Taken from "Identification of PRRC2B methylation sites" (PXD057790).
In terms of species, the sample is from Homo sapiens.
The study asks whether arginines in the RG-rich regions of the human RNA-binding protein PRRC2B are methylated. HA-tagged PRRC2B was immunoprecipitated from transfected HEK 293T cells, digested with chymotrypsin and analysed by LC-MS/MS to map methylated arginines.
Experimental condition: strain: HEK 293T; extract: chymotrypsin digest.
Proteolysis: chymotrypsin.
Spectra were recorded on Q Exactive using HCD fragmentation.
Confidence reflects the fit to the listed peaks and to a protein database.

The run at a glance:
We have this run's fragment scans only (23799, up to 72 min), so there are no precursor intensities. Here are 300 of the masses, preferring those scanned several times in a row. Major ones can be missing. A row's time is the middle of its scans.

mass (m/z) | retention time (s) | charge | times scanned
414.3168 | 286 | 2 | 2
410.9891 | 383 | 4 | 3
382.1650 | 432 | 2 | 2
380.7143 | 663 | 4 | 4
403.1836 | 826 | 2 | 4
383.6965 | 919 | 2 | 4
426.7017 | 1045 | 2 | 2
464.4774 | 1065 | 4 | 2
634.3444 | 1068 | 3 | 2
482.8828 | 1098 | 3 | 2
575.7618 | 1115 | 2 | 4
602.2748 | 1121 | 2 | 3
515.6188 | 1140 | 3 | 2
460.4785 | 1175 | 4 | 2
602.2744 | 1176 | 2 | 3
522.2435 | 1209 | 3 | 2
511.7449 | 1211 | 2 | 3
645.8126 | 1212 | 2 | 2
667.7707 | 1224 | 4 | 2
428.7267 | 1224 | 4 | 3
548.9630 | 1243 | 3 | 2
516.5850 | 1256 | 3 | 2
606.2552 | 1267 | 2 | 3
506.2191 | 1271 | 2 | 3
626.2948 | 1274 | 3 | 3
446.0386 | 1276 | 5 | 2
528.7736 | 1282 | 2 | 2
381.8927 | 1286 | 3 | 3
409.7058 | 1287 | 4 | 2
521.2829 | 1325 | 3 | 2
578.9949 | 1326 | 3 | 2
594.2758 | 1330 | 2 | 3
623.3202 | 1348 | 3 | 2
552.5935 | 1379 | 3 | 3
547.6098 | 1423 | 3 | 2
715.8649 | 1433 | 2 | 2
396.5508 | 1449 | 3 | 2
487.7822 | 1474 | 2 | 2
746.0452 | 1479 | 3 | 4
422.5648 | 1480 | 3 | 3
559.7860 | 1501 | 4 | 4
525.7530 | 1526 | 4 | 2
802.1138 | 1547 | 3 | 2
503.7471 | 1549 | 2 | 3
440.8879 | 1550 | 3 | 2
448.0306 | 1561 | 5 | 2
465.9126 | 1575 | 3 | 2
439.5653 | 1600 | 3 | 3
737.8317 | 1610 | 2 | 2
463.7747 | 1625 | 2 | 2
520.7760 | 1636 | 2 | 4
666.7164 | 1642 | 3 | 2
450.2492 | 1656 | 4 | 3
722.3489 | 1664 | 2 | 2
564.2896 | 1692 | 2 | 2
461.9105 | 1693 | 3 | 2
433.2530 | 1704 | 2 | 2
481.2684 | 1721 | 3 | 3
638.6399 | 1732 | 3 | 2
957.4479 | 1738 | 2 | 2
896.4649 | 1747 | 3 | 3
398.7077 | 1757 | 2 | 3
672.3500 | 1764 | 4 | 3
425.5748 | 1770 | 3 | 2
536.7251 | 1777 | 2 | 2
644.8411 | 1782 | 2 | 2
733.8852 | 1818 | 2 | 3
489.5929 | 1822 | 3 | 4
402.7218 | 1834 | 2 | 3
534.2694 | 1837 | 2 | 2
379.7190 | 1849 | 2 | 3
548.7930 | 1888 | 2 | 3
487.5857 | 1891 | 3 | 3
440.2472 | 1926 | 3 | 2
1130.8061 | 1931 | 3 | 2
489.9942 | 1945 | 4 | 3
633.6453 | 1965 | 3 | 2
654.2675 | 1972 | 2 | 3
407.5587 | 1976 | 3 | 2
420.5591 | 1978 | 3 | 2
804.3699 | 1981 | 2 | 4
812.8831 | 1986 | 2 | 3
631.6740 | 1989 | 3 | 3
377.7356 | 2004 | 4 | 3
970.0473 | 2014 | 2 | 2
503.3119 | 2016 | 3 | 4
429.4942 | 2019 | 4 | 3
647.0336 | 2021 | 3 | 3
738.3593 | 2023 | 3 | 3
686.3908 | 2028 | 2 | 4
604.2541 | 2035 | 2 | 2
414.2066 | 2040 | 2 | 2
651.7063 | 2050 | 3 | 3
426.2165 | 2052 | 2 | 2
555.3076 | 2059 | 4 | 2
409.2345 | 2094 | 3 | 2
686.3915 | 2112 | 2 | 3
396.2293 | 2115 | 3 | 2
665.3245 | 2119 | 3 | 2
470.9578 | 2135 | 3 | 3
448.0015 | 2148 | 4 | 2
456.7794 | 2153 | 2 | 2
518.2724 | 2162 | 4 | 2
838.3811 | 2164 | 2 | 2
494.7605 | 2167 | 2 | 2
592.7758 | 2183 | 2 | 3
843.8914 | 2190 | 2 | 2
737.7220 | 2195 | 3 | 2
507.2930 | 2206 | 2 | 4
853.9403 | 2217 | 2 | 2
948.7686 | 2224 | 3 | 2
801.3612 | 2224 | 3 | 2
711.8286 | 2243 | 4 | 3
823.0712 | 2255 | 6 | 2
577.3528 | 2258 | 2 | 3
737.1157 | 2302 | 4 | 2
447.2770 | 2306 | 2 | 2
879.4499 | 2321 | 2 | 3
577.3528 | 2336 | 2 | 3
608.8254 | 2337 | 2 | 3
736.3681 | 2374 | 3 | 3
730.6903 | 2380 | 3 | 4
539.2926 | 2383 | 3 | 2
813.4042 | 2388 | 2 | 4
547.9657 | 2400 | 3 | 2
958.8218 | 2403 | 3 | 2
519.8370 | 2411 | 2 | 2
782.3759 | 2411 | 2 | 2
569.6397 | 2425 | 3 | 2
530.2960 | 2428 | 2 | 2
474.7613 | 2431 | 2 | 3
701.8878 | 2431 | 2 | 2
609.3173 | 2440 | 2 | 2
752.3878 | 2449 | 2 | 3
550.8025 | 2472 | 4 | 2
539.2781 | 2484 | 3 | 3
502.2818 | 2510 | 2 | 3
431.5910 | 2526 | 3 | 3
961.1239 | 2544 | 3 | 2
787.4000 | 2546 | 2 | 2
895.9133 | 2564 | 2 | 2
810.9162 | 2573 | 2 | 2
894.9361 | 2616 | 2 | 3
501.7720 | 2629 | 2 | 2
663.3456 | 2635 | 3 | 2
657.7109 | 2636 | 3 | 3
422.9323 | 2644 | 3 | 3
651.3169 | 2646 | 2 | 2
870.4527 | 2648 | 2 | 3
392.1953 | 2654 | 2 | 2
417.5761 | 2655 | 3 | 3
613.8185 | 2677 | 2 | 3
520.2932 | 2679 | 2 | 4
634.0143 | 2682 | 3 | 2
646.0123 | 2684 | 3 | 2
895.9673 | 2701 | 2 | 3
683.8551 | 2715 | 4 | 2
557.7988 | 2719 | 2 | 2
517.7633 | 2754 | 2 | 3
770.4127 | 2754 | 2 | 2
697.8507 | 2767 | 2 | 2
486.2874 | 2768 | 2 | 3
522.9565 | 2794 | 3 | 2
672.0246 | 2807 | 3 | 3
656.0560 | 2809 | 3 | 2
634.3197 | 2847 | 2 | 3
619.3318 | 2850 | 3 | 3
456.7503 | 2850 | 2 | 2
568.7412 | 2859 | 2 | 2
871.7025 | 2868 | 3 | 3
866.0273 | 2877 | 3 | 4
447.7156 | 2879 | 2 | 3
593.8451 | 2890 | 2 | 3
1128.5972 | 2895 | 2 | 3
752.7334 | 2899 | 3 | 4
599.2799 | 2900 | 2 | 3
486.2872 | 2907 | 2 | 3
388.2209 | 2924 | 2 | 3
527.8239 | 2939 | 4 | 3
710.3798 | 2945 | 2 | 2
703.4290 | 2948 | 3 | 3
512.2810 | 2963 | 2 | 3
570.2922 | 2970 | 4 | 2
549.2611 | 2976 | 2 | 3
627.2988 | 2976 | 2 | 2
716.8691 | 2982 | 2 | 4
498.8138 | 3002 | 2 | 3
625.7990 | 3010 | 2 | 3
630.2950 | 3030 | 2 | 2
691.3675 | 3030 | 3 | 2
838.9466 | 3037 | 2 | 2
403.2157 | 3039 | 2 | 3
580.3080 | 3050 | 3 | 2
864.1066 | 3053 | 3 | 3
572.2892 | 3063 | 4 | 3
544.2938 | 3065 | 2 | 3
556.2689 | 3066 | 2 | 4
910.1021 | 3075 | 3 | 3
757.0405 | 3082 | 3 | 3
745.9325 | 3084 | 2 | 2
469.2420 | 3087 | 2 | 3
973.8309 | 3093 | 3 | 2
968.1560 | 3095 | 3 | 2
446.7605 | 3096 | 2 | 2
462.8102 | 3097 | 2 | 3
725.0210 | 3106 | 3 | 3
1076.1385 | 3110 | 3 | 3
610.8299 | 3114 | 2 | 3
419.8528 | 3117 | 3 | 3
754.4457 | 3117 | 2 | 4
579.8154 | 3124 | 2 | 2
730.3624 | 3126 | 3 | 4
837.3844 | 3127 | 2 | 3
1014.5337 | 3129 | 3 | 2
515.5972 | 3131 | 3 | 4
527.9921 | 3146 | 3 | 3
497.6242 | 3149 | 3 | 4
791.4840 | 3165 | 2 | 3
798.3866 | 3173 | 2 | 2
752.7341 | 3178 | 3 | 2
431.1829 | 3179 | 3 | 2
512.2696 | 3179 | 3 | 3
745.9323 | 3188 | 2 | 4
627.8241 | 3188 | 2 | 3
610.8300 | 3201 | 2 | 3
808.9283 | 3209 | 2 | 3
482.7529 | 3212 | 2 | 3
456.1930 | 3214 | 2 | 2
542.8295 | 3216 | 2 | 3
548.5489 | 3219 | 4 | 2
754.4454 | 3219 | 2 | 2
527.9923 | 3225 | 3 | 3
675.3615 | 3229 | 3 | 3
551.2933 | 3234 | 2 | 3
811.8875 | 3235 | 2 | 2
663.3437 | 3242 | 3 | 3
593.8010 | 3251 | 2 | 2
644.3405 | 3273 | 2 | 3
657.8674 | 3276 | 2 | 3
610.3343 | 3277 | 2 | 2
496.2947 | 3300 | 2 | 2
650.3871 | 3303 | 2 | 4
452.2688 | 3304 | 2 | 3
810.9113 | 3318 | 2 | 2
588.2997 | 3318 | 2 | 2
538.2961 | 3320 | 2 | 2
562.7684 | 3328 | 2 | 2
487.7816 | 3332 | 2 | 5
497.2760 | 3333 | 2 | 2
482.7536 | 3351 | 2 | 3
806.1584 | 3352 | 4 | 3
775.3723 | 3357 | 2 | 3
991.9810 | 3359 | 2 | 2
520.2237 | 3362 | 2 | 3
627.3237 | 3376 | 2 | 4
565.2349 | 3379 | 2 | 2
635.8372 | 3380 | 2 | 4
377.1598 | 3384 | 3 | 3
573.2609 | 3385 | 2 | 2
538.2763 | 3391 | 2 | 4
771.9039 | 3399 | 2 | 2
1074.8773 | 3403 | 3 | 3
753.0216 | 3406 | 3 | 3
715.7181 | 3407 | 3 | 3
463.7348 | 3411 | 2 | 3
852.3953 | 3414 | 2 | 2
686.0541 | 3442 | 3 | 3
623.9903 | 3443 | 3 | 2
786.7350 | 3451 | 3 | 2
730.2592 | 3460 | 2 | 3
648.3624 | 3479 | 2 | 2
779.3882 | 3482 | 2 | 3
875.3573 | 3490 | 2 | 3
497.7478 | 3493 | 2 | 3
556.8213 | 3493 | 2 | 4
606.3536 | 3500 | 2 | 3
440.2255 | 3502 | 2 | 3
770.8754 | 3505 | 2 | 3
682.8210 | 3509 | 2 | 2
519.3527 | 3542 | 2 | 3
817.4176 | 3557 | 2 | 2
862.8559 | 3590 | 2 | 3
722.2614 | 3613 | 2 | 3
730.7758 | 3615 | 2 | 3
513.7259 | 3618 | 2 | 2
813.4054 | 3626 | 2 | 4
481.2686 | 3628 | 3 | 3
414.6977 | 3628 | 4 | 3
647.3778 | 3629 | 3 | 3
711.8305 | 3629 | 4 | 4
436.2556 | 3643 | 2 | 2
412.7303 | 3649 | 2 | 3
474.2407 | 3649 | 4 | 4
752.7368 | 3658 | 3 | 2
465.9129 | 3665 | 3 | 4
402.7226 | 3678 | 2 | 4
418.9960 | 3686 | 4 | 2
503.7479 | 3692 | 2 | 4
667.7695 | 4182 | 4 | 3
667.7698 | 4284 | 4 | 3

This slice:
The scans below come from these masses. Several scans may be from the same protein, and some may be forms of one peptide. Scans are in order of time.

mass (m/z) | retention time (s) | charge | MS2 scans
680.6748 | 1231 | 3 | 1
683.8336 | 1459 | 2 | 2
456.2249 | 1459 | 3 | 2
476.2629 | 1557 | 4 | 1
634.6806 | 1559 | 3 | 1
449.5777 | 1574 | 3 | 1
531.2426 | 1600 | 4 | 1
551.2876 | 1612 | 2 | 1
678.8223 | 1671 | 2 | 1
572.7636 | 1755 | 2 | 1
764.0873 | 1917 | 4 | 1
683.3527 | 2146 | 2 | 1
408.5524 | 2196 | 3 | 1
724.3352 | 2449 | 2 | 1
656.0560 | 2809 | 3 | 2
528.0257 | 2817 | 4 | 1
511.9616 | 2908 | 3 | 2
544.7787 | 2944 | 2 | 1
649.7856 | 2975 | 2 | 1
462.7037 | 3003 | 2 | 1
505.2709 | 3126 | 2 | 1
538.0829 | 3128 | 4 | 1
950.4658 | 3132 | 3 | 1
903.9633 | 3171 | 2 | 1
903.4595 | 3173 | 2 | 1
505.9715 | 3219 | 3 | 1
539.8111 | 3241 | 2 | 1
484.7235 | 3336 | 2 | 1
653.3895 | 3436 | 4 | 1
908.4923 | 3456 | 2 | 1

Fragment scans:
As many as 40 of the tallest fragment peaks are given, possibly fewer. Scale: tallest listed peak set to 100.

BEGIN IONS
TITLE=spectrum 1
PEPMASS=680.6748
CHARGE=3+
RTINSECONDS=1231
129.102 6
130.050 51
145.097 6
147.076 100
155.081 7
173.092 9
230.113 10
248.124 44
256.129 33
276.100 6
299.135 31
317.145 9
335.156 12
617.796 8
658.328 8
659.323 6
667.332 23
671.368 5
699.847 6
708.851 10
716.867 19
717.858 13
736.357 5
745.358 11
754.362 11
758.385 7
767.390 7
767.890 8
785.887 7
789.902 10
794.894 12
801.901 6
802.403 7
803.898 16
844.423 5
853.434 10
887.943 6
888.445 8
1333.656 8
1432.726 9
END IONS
Fragment ions:
147.076 y1+
248.124 y2+
335.156 y3+
173.092 b2+
754.362 b15++
803.898 b16++
853.434 b17++
130.050 y1-NH3+
230.113 y2-H2O+
317.145 y3-H2O+
155.081 b2-H2O+
256.129 b3-H2O+
745.358 b15-H2O++
794.894 b16-H2O++
844.423 b17-H2O++
887.943 b18-H2O++
145.097 a2+
888.445 b18-H2O++ isotope
Proposed peptide: ATTPSSQKKDTSSSTVVSTQ (90%)
Protein: Cytotoxic granule associated RNA binding protein TIA1 (TIA1, P31483)

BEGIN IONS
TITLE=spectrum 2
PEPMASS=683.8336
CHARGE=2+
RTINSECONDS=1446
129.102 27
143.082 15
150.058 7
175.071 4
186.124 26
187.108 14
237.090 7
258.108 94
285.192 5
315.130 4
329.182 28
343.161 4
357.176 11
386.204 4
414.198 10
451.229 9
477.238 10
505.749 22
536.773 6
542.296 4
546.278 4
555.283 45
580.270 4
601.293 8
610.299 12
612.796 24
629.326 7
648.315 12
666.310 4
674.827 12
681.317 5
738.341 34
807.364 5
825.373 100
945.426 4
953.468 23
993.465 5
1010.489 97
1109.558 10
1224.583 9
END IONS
Fragment ions:
451.229 y3+
580.270 y4+
681.317 y5+
738.341 y6+
825.373 y7+
953.468 y8+
477.238 y8++
1010.489 y9+
505.749 y9++
1109.558 y10+
555.283 y10++
1224.583 y11+
612.796 y11++
648.315 y12++
143.082 b2+
258.108 b3+
357.176 b4+
414.198 b5+
542.296 b6+
629.326 b7+
536.773 b11++
601.293 b12++
807.364 y7-H2O+
993.465 y9-NH3+
546.278 y10-H2O++
329.182 a4+
386.204 a5+
674.827 parent-H2O++
186.124 int(GK)
285.192 int(VGK)
343.161 int(ADVG)
Proposed peptide: AADVGKSGTEREF (99%)
Protein: ADP/ATP translocase 3 (SLC25A6, P12236)

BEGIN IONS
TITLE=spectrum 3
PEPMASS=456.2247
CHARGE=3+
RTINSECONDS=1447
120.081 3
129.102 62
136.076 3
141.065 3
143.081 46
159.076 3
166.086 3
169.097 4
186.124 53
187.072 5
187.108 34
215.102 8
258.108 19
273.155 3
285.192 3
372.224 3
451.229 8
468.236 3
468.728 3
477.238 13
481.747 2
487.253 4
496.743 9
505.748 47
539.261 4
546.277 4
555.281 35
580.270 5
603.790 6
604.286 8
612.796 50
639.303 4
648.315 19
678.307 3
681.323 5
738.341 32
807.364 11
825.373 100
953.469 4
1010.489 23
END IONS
The same neutral mass as scan 2, at another charge and at about the same time. Recurring here: that scan's y7+, y8+, y8++, y9+, y9++, y10++, y11++ and y12++.
Fragment ions:
166.086 y1+
451.229 y3+
580.270 y4+
681.323 y5+
738.341 y6+
825.373 y7+
953.469 y8+
477.238 y8++
1010.489 y9+
505.748 y9++
555.281 y10++
612.796 y11++
648.315 y12++
143.081 b2+
258.108 b3+
807.364 y7-H2O+
468.236 y8-H2O++
468.728 y8-NH3++
496.743 y9-H2O++
546.277 y10-H2O++
603.790 y11-H2O++
604.286 y11-NH3++
639.303 y12-H2O++
141.065 int(GT-H2O)
159.076 int(GT)
186.124 int(GK)
187.072 int(AD)
187.108 int(DV-CO)
215.102 int(DV)
273.155 int(GKS)
285.192 int(VGK)
372.224 int(VGKS)
120.081 immonium F
Proposed peptide: AADVGKSGTEREF (99%)
Protein: ADP/ATP translocase 3 (SLC25A6, P12236)

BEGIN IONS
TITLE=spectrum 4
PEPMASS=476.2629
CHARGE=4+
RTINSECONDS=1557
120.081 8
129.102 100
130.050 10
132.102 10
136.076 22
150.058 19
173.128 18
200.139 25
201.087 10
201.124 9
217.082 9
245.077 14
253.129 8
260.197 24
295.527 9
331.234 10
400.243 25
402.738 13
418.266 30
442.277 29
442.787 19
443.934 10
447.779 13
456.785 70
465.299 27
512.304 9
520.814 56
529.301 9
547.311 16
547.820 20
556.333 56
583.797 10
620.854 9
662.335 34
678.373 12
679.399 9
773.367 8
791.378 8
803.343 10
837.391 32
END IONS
Fragment ions:
132.102 y1+
260.197 y2+
331.234 y3+
418.266 y4+
547.311 y5+
662.335 y6+
791.378 y7+
400.243 b7++
456.785 b8++
520.814 b9++
556.333 b10++
620.854 b11++
678.373 b12++
201.124 y4-NH3++
529.301 y5-H2O+
773.367 y7-H2O+
447.779 b8-H2O++
512.304 b9-NH3++
547.820 b10-NH3++
200.139 int(KA)
201.087 int(AE)
217.082 int(ES)
245.077 int(ED)
Proposed peptide: KRKAVESIQAEDESAKL (99%)
Protein: E3 ubiquitin-protein transferase MAEA (MAEA, Q7L5Y9)

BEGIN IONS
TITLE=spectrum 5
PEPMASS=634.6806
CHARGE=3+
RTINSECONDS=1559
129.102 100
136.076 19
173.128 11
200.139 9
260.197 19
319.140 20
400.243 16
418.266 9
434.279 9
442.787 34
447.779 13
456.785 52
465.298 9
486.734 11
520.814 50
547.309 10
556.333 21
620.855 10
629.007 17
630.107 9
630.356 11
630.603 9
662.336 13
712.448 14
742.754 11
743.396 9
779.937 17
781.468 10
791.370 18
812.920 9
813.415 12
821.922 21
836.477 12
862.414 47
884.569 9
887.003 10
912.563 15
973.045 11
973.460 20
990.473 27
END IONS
Same neutral mass as scan 4, at another charge and at about the same time. Shared peaks include scan 4's b8++, b9++, b10++, b11++, y2+, y4+, y5+ and y6+.
Fragment ions:
260.197 y2+
418.266 y4+
547.309 y5+
662.336 y6+
862.414 y8+
990.473 y9+
712.448 b6+
400.243 b7++
912.563 b8+
456.785 b8++
520.814 b9++
556.333 b10++
620.855 b11++
821.922 b15++
486.734 y9-H2O++
781.468 b7-H2O+
447.779 b8-H2O++
812.920 b15-H2O++
813.415 b15-NH3++
884.569 a8+
629.007 parent-NH3+++
200.139 int(KA)
Proposed peptide: KRKAVESIQAEDESAKL (99%)
Protein: E3 ubiquitin-protein transferase MAEA (MAEA, Q7L5Y9)

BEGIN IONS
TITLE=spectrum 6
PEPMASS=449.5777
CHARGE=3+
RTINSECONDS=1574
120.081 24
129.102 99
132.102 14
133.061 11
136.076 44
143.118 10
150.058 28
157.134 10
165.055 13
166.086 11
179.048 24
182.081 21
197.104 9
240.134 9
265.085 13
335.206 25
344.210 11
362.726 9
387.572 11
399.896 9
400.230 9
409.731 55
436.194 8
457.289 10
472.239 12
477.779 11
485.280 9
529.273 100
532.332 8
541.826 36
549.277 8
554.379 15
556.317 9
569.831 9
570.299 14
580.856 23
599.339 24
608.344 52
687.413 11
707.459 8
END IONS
Fragment ions:
150.058 y1+
265.085 y2+
409.731 y7++
529.273 b5+
477.779 b9++
541.826 b10++
599.339 b11++
197.104 b2-NH3+
Proposed peptide: GRISDARVVKDM (90%)
Protein: Cytotoxic granule associated RNA binding protein TIA1 (TIA1, P31483)

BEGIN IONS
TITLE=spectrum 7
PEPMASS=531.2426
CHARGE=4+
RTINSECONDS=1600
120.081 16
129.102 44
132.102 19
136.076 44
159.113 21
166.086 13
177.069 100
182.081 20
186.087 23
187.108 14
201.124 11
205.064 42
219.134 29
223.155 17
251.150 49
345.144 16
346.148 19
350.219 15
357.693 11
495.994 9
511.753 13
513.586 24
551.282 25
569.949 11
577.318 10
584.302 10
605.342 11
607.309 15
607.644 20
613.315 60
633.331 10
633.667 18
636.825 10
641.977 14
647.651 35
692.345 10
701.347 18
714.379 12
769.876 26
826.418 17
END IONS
Fragment ions: none
Proposed peptide: unidentified

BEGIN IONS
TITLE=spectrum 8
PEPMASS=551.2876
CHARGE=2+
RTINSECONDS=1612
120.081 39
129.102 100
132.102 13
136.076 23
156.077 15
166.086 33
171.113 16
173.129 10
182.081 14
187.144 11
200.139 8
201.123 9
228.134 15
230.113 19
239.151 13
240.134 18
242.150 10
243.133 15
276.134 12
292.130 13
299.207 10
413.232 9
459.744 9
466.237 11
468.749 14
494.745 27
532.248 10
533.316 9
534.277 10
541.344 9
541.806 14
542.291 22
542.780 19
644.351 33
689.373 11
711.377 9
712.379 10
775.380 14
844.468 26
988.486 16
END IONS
Fragment ions:
166.086 y1+
532.248 y4+
775.380 y6+
466.237 y8++
988.486 y9+
494.745 y9++
171.113 b2+
228.134 b3+
468.749 b9++
276.134 y2-H2O+
689.373 b7-H2O+
459.744 b9-H2O++
200.139 a3+
542.780 parent-NH3++
120.081 immonium F
Proposed peptide: LGGVDKHTQF (99%)
Protein: ADP/ATP translocase 3 (SLC25A6, P12236)

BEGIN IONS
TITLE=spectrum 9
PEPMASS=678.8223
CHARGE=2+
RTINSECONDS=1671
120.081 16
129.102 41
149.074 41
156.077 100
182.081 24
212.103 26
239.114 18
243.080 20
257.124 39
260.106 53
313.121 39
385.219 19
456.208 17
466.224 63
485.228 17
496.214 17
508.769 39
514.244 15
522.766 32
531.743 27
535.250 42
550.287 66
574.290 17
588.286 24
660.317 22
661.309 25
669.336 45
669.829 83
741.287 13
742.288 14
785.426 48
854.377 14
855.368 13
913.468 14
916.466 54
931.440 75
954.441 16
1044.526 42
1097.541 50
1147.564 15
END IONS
Fragment ions:
182.081 y1+
313.121 y2+
1097.541 y10+
260.106 b2+
931.440 b9+
466.224 b9++
1044.526 b10+
522.766 b10++
588.286 b11++
243.080 b2-NH3+
Proposed peptide: MQSGRKGADIMY (90%)
Protein: ADP/ATP translocase 3 (SLC25A6, P12236) (or a close relative)

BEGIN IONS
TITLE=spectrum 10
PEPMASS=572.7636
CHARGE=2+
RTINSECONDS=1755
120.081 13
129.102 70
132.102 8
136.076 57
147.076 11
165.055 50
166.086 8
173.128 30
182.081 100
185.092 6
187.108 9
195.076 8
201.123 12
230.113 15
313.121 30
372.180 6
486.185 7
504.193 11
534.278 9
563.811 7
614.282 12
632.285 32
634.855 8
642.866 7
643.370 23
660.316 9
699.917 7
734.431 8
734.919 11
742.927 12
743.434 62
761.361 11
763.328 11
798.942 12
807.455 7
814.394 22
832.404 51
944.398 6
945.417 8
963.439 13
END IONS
Fragment ions:
182.081 y1+
313.121 y2+
944.398 y8+
201.123 b2+
660.316 b6+
761.361 b7+
832.404 b8+
963.439 b9+
372.180 b7-H2O++
814.394 b8-H2O+
945.417 b9-H2O+
173.128 a2+
136.076 immonium Y
Proposed peptide: SLKSEDTAMY (99%)

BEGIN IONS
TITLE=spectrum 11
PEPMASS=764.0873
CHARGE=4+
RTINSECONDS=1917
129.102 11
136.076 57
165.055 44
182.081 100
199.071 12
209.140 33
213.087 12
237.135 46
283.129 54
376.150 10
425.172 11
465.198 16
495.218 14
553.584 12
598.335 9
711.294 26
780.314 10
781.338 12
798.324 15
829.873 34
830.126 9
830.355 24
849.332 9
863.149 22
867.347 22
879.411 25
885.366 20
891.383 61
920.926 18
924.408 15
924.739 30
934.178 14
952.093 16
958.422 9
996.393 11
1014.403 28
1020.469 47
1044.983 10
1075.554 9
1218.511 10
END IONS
Fragment ions:
182.081 y1+
283.129 y2+
1020.469 y17++
237.135 b2+
495.218 b4+
711.294 b6+
798.324 b7+
885.366 b8+
1014.403 b9+
1044.983 b18++
891.383 b23+++
924.408 b24+++
780.314 b7-H2O+
867.347 b8-H2O+
996.393 b9-H2O+
209.140 a2+
136.076 immonium Y
924.739 b24+++ isotope
Proposed peptide: HVEETDSSEPVVEDERLHHDTDDVTY (90%)
Protein: Isoform 11 of Aspartyl/asparaginyl beta-hydroxylase (ASPH, Q12797-11)

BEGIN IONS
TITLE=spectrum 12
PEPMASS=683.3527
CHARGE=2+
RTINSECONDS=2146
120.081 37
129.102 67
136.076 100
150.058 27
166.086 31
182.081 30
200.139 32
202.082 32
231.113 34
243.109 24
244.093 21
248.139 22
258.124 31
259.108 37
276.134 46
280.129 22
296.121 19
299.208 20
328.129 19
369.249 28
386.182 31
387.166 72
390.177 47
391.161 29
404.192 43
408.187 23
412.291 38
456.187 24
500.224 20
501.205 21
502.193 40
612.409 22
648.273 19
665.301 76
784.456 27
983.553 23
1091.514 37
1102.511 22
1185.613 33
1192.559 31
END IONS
Fragment ions:
182.081 y1+
296.121 y2+
200.139 b2+
299.208 b3+
412.291 b4+
612.409 b6+
784.456 b8+
983.553 b10+
244.093 int(GDA)
136.076 immonium Y
Proposed peptide: AKVISLGDAQSNY (99%)
Protein: Exosome complex component CSL4 (EXOSC1, Q9Y3B2)

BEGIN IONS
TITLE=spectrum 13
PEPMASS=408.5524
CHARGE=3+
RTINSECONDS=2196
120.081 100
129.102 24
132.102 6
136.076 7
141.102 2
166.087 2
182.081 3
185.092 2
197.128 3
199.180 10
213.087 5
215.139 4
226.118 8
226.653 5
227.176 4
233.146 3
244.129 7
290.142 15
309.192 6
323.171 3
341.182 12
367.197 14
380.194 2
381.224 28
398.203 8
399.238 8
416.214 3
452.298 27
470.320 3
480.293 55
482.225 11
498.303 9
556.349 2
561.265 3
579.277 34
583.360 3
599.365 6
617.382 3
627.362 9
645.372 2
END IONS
Fragment ions:
182.081 y1+
367.197 y3+
482.225 y4+
579.277 y5+
290.142 y5++
399.238 b3+
498.303 b4+
645.372 b5+
561.265 y5-H2O+
381.224 b3-H2O+
480.293 b4-H2O+
627.362 b5-H2O+
215.139 a2+
185.092 int(PD-CO)
213.087 int(PD)
244.129 int(DK)
341.182 int(PDK)
398.203 int(PDKG)
120.081 immonium F
136.076 immonium Y
Proposed peptide: EIRVFPDKGY (99%)
Protein: Cytotoxic granule associated RNA binding protein TIA1 (TIA1, P31483)

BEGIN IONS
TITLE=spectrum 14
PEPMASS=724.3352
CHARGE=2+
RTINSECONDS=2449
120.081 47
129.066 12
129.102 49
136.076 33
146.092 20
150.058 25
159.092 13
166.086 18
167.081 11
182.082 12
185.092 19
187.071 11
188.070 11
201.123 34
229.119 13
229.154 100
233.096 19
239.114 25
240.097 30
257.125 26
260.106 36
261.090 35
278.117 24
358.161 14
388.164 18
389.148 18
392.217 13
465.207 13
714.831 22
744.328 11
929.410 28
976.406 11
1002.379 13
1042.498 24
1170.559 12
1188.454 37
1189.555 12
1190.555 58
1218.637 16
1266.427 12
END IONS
Fragment ions:
150.058 y1+
278.117 y2+
744.328 b6+
929.410 b8+
465.207 b8++
1042.498 b9+
1170.559 b10+
260.106 y2-H2O+
261.090 y2-NH3+
388.164 y3-H2O+
389.148 y3-NH3+
159.092 immonium W
Proposed peptide: NKWDAENAIQQM (90%)
Protein: Cytotoxic granule associated RNA binding protein TIA1 (TIA1, P31483)

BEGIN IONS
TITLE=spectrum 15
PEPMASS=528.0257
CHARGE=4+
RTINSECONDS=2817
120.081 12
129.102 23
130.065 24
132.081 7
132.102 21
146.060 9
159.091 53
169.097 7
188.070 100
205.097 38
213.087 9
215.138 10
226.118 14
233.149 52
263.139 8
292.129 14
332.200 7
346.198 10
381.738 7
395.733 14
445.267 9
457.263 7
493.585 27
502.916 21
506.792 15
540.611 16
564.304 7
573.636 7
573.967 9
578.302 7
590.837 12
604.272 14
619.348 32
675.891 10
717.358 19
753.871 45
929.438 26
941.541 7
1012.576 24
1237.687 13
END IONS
Fragment ions:
205.097 y1+
292.129 y2+
604.272 b6+
717.358 b7+
929.438 b9+
753.871 b14++
502.916 b14+++
540.611 b15+++
573.636 b16+++
578.302 int(PKNTH)
159.091 immonium W
573.967 b16+++ isotope
Proposed peptide: DTAKGMLPDPKNTHIVVSW (90%)
Protein: ADP/ATP translocase 3 (SLC25A6, P12236)

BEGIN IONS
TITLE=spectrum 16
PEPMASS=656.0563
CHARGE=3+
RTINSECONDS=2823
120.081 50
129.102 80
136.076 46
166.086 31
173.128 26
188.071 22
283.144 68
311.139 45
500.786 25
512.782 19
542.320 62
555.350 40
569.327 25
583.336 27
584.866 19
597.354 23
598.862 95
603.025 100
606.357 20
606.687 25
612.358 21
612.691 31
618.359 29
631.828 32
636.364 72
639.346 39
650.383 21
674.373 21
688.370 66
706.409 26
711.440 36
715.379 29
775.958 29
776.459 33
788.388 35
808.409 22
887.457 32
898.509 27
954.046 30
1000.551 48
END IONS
Fragment ions:
706.409 y12++
898.509 y16++
555.350 b5+
715.379 b6+
542.320 b9++
598.862 b10++
711.440 b12++
775.958 b13++
650.383 parent-NH3+++
639.346 int(PKEQGV)
776.459 b13++ isotope
Proposed peptide: K[Trimethyl]GIVDC[Carbamidomethyl]IVRIPKEQGVL (35%)
Protein: ADP/ATP translocase 3 (SLC25A6, P12236), if the peptide is right

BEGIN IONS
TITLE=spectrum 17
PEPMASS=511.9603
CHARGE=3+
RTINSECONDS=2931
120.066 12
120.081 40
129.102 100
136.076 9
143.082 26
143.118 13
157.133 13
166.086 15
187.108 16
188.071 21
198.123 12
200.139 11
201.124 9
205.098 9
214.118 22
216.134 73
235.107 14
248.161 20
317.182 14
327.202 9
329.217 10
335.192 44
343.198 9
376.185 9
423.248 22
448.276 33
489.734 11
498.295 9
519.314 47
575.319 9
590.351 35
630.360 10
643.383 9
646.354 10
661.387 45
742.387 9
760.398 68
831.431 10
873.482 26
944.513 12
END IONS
Fragment ions:
120.066 y1+
248.161 y2+
335.192 y3+
448.276 y4+
519.314 y5+
590.351 y6+
661.387 y7+
200.139 b2+
575.319 b5+
646.354 b6+
760.398 b8+
873.482 b9+
944.513 b10+
317.182 y3-H2O+
643.383 y7-H2O+
742.387 b8-H2O+
143.082 int(AA)
198.123 int(SK-H2O)
201.124 int(IS)
214.118 int(AAA)
216.134 int(SK)
327.202 int(IAAA)
329.217 int(ISK)
343.198 int(AAIS)
376.185 int(DFL)
120.081 immonium F
Proposed peptide: AKDFLAGGIAAAISKT (99%)
Protein: ADP/ATP translocase 3 (SLC25A6, P12236)

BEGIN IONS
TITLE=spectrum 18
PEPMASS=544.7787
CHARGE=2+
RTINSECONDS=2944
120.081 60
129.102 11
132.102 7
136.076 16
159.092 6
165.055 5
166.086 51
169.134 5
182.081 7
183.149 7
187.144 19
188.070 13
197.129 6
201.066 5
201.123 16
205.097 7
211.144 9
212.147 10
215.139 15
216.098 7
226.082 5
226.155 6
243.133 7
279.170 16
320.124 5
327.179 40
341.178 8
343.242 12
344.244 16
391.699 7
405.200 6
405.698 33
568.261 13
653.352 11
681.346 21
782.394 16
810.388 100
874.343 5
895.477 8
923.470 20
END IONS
Fragment ions: none
Proposed peptide: none found

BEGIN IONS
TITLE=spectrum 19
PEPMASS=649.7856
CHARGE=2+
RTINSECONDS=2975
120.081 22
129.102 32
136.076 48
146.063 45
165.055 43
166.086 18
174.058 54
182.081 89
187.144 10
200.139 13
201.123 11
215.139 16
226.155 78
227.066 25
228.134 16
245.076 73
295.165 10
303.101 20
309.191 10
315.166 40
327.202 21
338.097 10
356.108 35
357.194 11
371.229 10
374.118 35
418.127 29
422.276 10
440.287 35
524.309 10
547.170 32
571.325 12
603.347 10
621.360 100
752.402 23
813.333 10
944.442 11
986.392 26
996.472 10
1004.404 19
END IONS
Fragment ions:
182.081 y1+
295.165 y2+
524.309 y4+
621.360 y5+
752.402 y6+
996.472 y8+
174.058 b1+
303.101 b2+
418.127 b3+
547.170 b4+
1004.404 b8+
603.347 y5-H2O+
986.392 b8-H2O+
146.063 a1+
187.144 int(TL-CO)
215.139 int(TL)
226.155 int(PK)
227.066 int(ED-H2O)
245.076 int(ED)
309.191 int(PKT-H2O)
327.202 int(PKT)
356.108 int(EDE-H2O)
357.194 int(MPK)
374.118 int(EDE)
440.287 int(PKTL)
136.076 immonium Y
Proposed peptide: [Acetyl]-MEDEMPKTLY (99%)
Protein: Cytotoxic granule associated RNA binding protein TIA1 (TIA1, P31483)

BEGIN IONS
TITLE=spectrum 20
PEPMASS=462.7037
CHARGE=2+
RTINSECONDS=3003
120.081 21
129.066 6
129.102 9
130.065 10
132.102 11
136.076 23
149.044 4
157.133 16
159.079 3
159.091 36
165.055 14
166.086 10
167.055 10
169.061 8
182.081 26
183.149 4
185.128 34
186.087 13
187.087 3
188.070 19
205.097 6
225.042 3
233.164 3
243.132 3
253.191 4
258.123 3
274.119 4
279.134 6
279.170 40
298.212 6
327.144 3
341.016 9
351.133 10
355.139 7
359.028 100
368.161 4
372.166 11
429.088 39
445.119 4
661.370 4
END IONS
Fragment ions:
182.081 y1+
368.161 y2+
186.087 b2+
372.166 b3+
169.061 b2-NH3+
355.139 b3-NH3+
136.076 immonium Y
159.091 immonium W
Proposed peptide: GQWGQWY (55%)
Protein: Cytotoxic granule associated RNA binding protein TIA1 (TIA1, P31483), if the peptide is right

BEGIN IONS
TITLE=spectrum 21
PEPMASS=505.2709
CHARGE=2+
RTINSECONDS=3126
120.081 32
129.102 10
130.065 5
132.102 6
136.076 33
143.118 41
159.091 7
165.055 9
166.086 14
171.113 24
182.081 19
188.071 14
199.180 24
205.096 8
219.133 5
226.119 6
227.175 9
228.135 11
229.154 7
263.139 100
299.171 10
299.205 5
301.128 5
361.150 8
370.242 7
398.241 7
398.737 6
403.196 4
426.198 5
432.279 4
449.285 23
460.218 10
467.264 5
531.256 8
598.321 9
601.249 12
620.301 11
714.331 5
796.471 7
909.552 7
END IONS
Fragment ions:
166.086 y1+
263.139 y2+
426.198 y3+
171.113 b2+
299.171 b4+
398.241 b5+
143.118 a2+
370.242 a5+
228.135 int(VAG)
120.081 immonium F
136.076 immonium Y
Proposed peptide: AVAGVVSYPF (99%)
Protein: ADP/ATP translocase 3 (SLC25A6, P12236)

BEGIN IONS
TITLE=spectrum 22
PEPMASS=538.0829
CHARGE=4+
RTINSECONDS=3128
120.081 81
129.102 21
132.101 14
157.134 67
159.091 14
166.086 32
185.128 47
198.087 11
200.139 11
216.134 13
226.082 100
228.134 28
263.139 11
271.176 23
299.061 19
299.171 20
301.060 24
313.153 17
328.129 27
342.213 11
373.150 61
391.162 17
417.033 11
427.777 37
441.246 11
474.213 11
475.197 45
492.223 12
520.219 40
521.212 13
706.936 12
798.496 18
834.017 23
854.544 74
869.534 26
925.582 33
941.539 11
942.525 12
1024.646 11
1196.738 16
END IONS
Fragment ions:
132.101 y1+
854.544 y7+
427.777 y7++
925.582 y8+
1024.646 y9+
1196.738 y11+
798.496 y15++
834.017 y16++
869.534 y17++
185.128 b2+
299.171 b4+
157.134 a2+
271.176 a4+
228.134 int(GGI)
Proposed peptide: LAGGIAAAISKTAVAPIERVKL (90%)
Protein: ADP/ATP translocase 3 (SLC25A6, P12236)

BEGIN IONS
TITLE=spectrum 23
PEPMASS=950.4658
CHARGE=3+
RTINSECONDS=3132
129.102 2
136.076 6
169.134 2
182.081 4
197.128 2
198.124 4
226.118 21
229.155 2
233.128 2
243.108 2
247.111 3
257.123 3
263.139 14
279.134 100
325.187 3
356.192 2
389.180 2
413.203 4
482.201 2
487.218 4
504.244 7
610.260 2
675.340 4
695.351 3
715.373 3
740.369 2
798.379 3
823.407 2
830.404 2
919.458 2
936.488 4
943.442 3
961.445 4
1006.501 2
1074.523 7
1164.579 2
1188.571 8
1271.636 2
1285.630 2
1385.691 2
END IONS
Fragment ions:
182.081 y1+
279.134 y2+
504.244 y4+
715.373 b6+
830.404 b7+
961.445 b8+
1074.523 b9+
1188.571 b10+
1285.630 b11+
389.180 y3-H2O+
487.218 y4-NH3+
943.442 b8-H2O+
169.134 int(PV-CO)
197.128 int(PV)
198.124 int(PQ-CO)
226.118 int(PQ)
243.108 int(QN)
257.123 int(QQ)
325.187 int(INP)
356.192 int(VQQ)
695.351 int(PVQQQN)
136.076 immonium Y
Proposed peptide: WGKETLDMINPVQQQNQIGYPQPY as its M+2 isotope (90%)
Protein: Cytotoxic granule associated RNA binding protein TIA1 (TIA1, P31483)

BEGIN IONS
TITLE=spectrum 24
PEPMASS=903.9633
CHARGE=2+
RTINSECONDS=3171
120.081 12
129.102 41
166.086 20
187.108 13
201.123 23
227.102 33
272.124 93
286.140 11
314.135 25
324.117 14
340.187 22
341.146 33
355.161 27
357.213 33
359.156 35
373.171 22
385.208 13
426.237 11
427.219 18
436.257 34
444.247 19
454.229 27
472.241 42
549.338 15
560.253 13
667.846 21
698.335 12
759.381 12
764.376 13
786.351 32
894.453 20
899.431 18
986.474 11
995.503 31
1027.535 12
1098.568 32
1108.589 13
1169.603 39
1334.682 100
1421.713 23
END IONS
Fragment ions:
166.086 y1+
436.257 y4+
549.338 y5+
894.453 y8+
995.503 y9+
1108.589 y10+
1334.682 y12+
667.846 y12++
1421.713 y13+
272.124 b3+
385.208 b4+
472.241 b5+
698.335 b7+
454.229 b5-H2O+
129.102 a2+
357.213 a4+
444.247 a5+
201.123 int(LS)
227.102 int(PE)
286.140 int(GDL)
314.135 int(SPE)
340.187 int(PEI)
373.171 int(GDLS)
427.219 int(LSPE)
120.081 immonium F
Proposed peptide: VGDLSPEITTEDIKAAF as its M+1 isotope (99%)
Protein: Cytotoxic granule associated RNA binding protein TIA1 (TIA1, P31483)

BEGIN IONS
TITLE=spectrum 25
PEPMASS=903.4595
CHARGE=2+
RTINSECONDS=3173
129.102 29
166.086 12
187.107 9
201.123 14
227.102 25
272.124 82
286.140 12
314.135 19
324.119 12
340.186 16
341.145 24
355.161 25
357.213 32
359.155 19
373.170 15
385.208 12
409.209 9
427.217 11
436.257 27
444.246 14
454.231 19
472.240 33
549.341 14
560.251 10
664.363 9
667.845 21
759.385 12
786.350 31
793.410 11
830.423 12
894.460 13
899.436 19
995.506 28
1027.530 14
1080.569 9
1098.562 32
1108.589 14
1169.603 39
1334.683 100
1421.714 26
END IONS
Fragment ions:
166.086 y1+
436.257 y4+
549.341 y5+
664.363 y6+
793.410 y7+
894.460 y8+
995.506 y9+
1108.589 y10+
1334.683 y12+
667.845 y12++
1421.714 y13+
272.124 b3+
385.208 b4+
472.240 b5+
759.385 y14-NH3++
454.231 b5-H2O+
129.102 a2+
357.213 a4+
444.246 a5+
201.123 int(LS)
227.102 int(PE)
286.140 int(GDL)
314.135 int(SPE)
340.186 int(PEI)
373.170 int(GDLS)
427.217 int(LSPE)
Proposed peptide: VGDLSPEITTEDIKAAF (99%)
Protein: Cytotoxic granule associated RNA binding protein TIA1 (TIA1, P31483)

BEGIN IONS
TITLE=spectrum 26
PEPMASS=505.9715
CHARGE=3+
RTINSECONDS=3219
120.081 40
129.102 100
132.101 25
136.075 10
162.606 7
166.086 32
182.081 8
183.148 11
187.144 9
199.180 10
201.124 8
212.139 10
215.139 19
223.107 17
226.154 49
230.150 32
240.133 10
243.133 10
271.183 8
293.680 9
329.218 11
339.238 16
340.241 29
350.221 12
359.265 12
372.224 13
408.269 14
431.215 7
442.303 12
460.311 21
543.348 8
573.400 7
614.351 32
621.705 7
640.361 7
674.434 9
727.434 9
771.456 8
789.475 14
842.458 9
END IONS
Fragment ions:
132.101 y1+
359.265 y3+
460.311 y4+
573.400 y5+
674.434 y6+
789.475 y7+
243.133 b2+
614.351 b6+
727.434 b7+
842.458 b8+
442.303 y4-H2O+
771.456 y7-H2O+
215.139 a2+
329.218 int(TKV)
372.224 int(KSGV)
431.215 int(DTLT)
Proposed peptide: LEKSGVLDTLTKVL (99%)
Protein: c-Myc-binding protein (MYCBP, Q99417)

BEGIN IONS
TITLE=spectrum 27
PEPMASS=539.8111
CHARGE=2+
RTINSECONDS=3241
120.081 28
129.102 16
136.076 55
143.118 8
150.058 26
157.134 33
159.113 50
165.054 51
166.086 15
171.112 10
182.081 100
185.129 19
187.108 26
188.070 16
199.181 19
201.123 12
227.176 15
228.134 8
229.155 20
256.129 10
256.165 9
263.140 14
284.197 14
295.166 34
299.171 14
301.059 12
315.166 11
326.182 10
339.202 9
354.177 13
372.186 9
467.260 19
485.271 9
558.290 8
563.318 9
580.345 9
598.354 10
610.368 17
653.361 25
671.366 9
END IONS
Fragment ions:
182.081 y1+
295.166 y2+
187.108 b2+
558.290 b6+
671.366 b7+
256.129 b3-H2O+
653.361 b7-H2O+
159.113 a2+
284.197 int(GII)
299.171 int(QGI)
315.166 int(SVQ)
372.186 int(SVQG)
136.076 immonium Y
Proposed peptide: SVSVQGIIIY (95%)
Protein: ADP/ATP translocase 3 (SLC25A6, P12236)

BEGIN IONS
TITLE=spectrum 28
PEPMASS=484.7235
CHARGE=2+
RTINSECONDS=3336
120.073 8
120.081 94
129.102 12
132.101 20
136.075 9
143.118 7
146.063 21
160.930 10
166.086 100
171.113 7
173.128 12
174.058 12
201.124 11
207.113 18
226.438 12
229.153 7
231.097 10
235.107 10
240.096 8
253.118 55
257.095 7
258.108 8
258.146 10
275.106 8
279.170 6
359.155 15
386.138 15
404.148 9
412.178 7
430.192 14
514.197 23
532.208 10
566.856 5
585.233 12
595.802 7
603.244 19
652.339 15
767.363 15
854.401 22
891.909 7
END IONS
Fragment ions:
166.086 y1+
253.118 y2+
174.058 b1+
275.106 b2+
404.148 b3+
532.208 b4+
603.244 b5+
235.107 y2-H2O+
257.095 b2-H2O+
386.138 b3-H2O+
514.197 b4-H2O+
585.233 b5-H2O+
146.063 a1+
173.128 int(IS-CO)
201.124 int(IS)
231.097 int(TE)
240.096 int(EQ-H2O)
258.108 int(EQ)
359.155 int(TEQ)
430.192 int(TEQA)
120.081 immonium F
Proposed peptide: [Acetyl]-MTEQAISF (99%)
Protein: ADP/ATP translocase 3 (SLC25A6, P12236)

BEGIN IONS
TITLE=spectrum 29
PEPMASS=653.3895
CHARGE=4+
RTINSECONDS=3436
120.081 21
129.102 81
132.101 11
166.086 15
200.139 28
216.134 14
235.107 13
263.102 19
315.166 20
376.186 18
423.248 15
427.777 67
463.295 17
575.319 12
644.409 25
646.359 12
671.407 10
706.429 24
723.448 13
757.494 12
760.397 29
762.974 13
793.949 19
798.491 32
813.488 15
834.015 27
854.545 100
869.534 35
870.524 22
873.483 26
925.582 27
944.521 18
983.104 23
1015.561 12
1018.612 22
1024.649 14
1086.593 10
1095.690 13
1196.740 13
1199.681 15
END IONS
Compared with scan 22, this peptide measures about 461.23 Da heavier. Shared peaks include scan 22's y7+, y7++, y8+, y9+, y11+, y15++, y16++ and y17++. Moved by the same mass: scan 22's b2+ to 646.359 (b6+ here), b4+ to 760.397 (b8+ here).
Fragment ions:
132.101 y1+
644.409 y5+
757.494 y6+
854.545 y7+
427.777 y7++
925.582 y8+
463.295 y8++
1024.649 y9+
1095.690 y10+
1196.740 y11+
706.429 y13++
762.974 y14++
798.491 y15++
834.015 y16++
869.534 y17++
983.104 y20++
1018.612 y21++
200.139 b2+
315.166 b3+
575.319 b5+
646.359 b6+
760.397 b8+
873.483 b9+
944.521 b10+
1015.561 b11+
1086.593 b12+
1199.681 b13+
793.949 b17++
216.134 int(SK)
235.107 int(DF-CO)
263.102 int(DF)
376.186 int(DFL)
723.448 int(PIERVK)
120.081 immonium F
Proposed peptide: AKDFLAGGIAAAISKTAVAPIERVKL (99%)
Protein: ADP/ATP translocase 3 (SLC25A6, P12236)

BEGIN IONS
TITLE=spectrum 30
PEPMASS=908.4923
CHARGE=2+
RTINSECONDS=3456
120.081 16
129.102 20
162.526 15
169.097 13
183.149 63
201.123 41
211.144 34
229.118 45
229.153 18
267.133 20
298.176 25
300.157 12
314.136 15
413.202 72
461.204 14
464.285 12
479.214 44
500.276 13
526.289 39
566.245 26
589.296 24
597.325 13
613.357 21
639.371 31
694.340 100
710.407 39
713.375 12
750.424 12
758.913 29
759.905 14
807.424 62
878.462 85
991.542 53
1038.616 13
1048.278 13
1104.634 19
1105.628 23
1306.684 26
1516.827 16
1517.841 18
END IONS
Fragment ions:
267.133 y2+
479.214 y4+
566.245 y5+
694.340 y6+
807.424 y7+
878.462 y8+
991.542 y9+
1104.634 y10+
1306.684 y12+
1516.827 y14+
758.913 y14++
229.118 b2+
300.157 b3+
597.325 b6+
461.204 y4-H2O+
201.123 a2+
169.097 int(AP)
183.149 int(PI-CO)
211.144 int(PI)
298.176 int(PIS)
314.136 int(PDT)
413.202 int(PISD)
526.289 int(PISDI)
639.371 int(PISDII)
120.081 immonium F
1105.628 y10+ isotope
1517.841 y14+ isotope
Proposed peptide: EVAPISDIIAIKSPDTF (99%)
Protein: Electron transfer flavoprotein subunit alpha, mitochondrial (ETFA, P13804)

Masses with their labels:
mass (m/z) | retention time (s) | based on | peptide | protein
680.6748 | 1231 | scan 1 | ATTPSSQKKDTSSSTVVSTQ | TIA1
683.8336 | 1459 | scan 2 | AADVGKSGTEREF | SLC25A6
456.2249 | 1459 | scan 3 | AADVGKSGTEREF | SLC25A6
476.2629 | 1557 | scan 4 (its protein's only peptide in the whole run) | KRKAVESIQAEDESAKL | MAEA (rests on one peptide)
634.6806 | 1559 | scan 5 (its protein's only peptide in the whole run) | KRKAVESIQAEDESAKL | MAEA (rests on one peptide)
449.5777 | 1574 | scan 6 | GRISDARVVKDM | TIA1
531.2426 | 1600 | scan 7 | unknown | -
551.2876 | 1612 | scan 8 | LGGVDKHTQF | SLC25A6
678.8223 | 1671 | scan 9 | MQSGRKGADIMY | SLC25A6 (or a close relative)
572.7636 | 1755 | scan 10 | SLKSEDTAMY | -
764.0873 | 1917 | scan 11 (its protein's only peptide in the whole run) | HVEETDSSEPVVEDERLHHDTDDVTY | ASPH (rests on one peptide)
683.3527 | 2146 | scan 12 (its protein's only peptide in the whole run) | AKVISLGDAQSNY | EXOSC1 (rests on one peptide)
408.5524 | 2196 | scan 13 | EIRVFPDKGY | TIA1
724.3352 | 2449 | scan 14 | NKWDAENAIQQM | TIA1
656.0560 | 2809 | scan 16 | K[Trimethyl]GIVDC[Carbamidomethyl]IVRIPKEQGVL (only a guess) | SLC25A6, if the peptide is right
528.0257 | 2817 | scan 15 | DTAKGMLPDPKNTHIVVSW | SLC25A6
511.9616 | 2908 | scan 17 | AKDFLAGGIAAAISKT | SLC25A6
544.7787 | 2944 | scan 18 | unknown | -
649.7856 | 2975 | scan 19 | [Acetyl]-MEDEMPKTLY | TIA1
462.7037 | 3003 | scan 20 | GQWGQWY (uncertain) | TIA1, if the peptide is right
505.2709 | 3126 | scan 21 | AVAGVVSYPF | SLC25A6
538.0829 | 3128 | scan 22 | LAGGIAAAISKTAVAPIERVKL | SLC25A6
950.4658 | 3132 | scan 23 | WGKETLDMINPVQQQNQIGYPQPY as its M+2 isotope | TIA1
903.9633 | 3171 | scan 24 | VGDLSPEITTEDIKAAF as its M+1 isotope | TIA1
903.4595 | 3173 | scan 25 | VGDLSPEITTEDIKAAF | TIA1
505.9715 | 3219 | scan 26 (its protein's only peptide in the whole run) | LEKSGVLDTLTKVL | MYCBP (rests on one peptide)
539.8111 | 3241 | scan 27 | SVSVQGIIIY | SLC25A6
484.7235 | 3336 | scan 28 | [Acetyl]-MTEQAISF | SLC25A6
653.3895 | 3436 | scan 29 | AKDFLAGGIAAAISKTAVAPIERVKL | SLC25A6
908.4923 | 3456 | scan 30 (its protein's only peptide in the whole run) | EVAPISDIIAIKSPDTF | ETFA (rests on one peptide)

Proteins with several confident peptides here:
- Scans 1, 6, 13, 14, 19, 23, 24 and 25: 7 peptides of Cytotoxic granule associated RNA binding protein TIA1 (TIA1, P31483). These scans cover residues 1-10, 81-100, 110-126, 130-141, 156-167, 242-251 and 283-306 of its 386 residues. Scan 20 may belong here too.
- Scans 2, 3, 8, 9, 15, 17, 21, 22, 27, 28 and 29: 10 peptides of ADP/ATP translocase 3 (SLC25A6, P12236). These scans cover residues 1-34, 100-109, 142-154, 178-187, 196-214, 222-231 and 240-251 of its 298 residues. 1 of the peptides could also come from a close relative. Scan 16 may belong here too.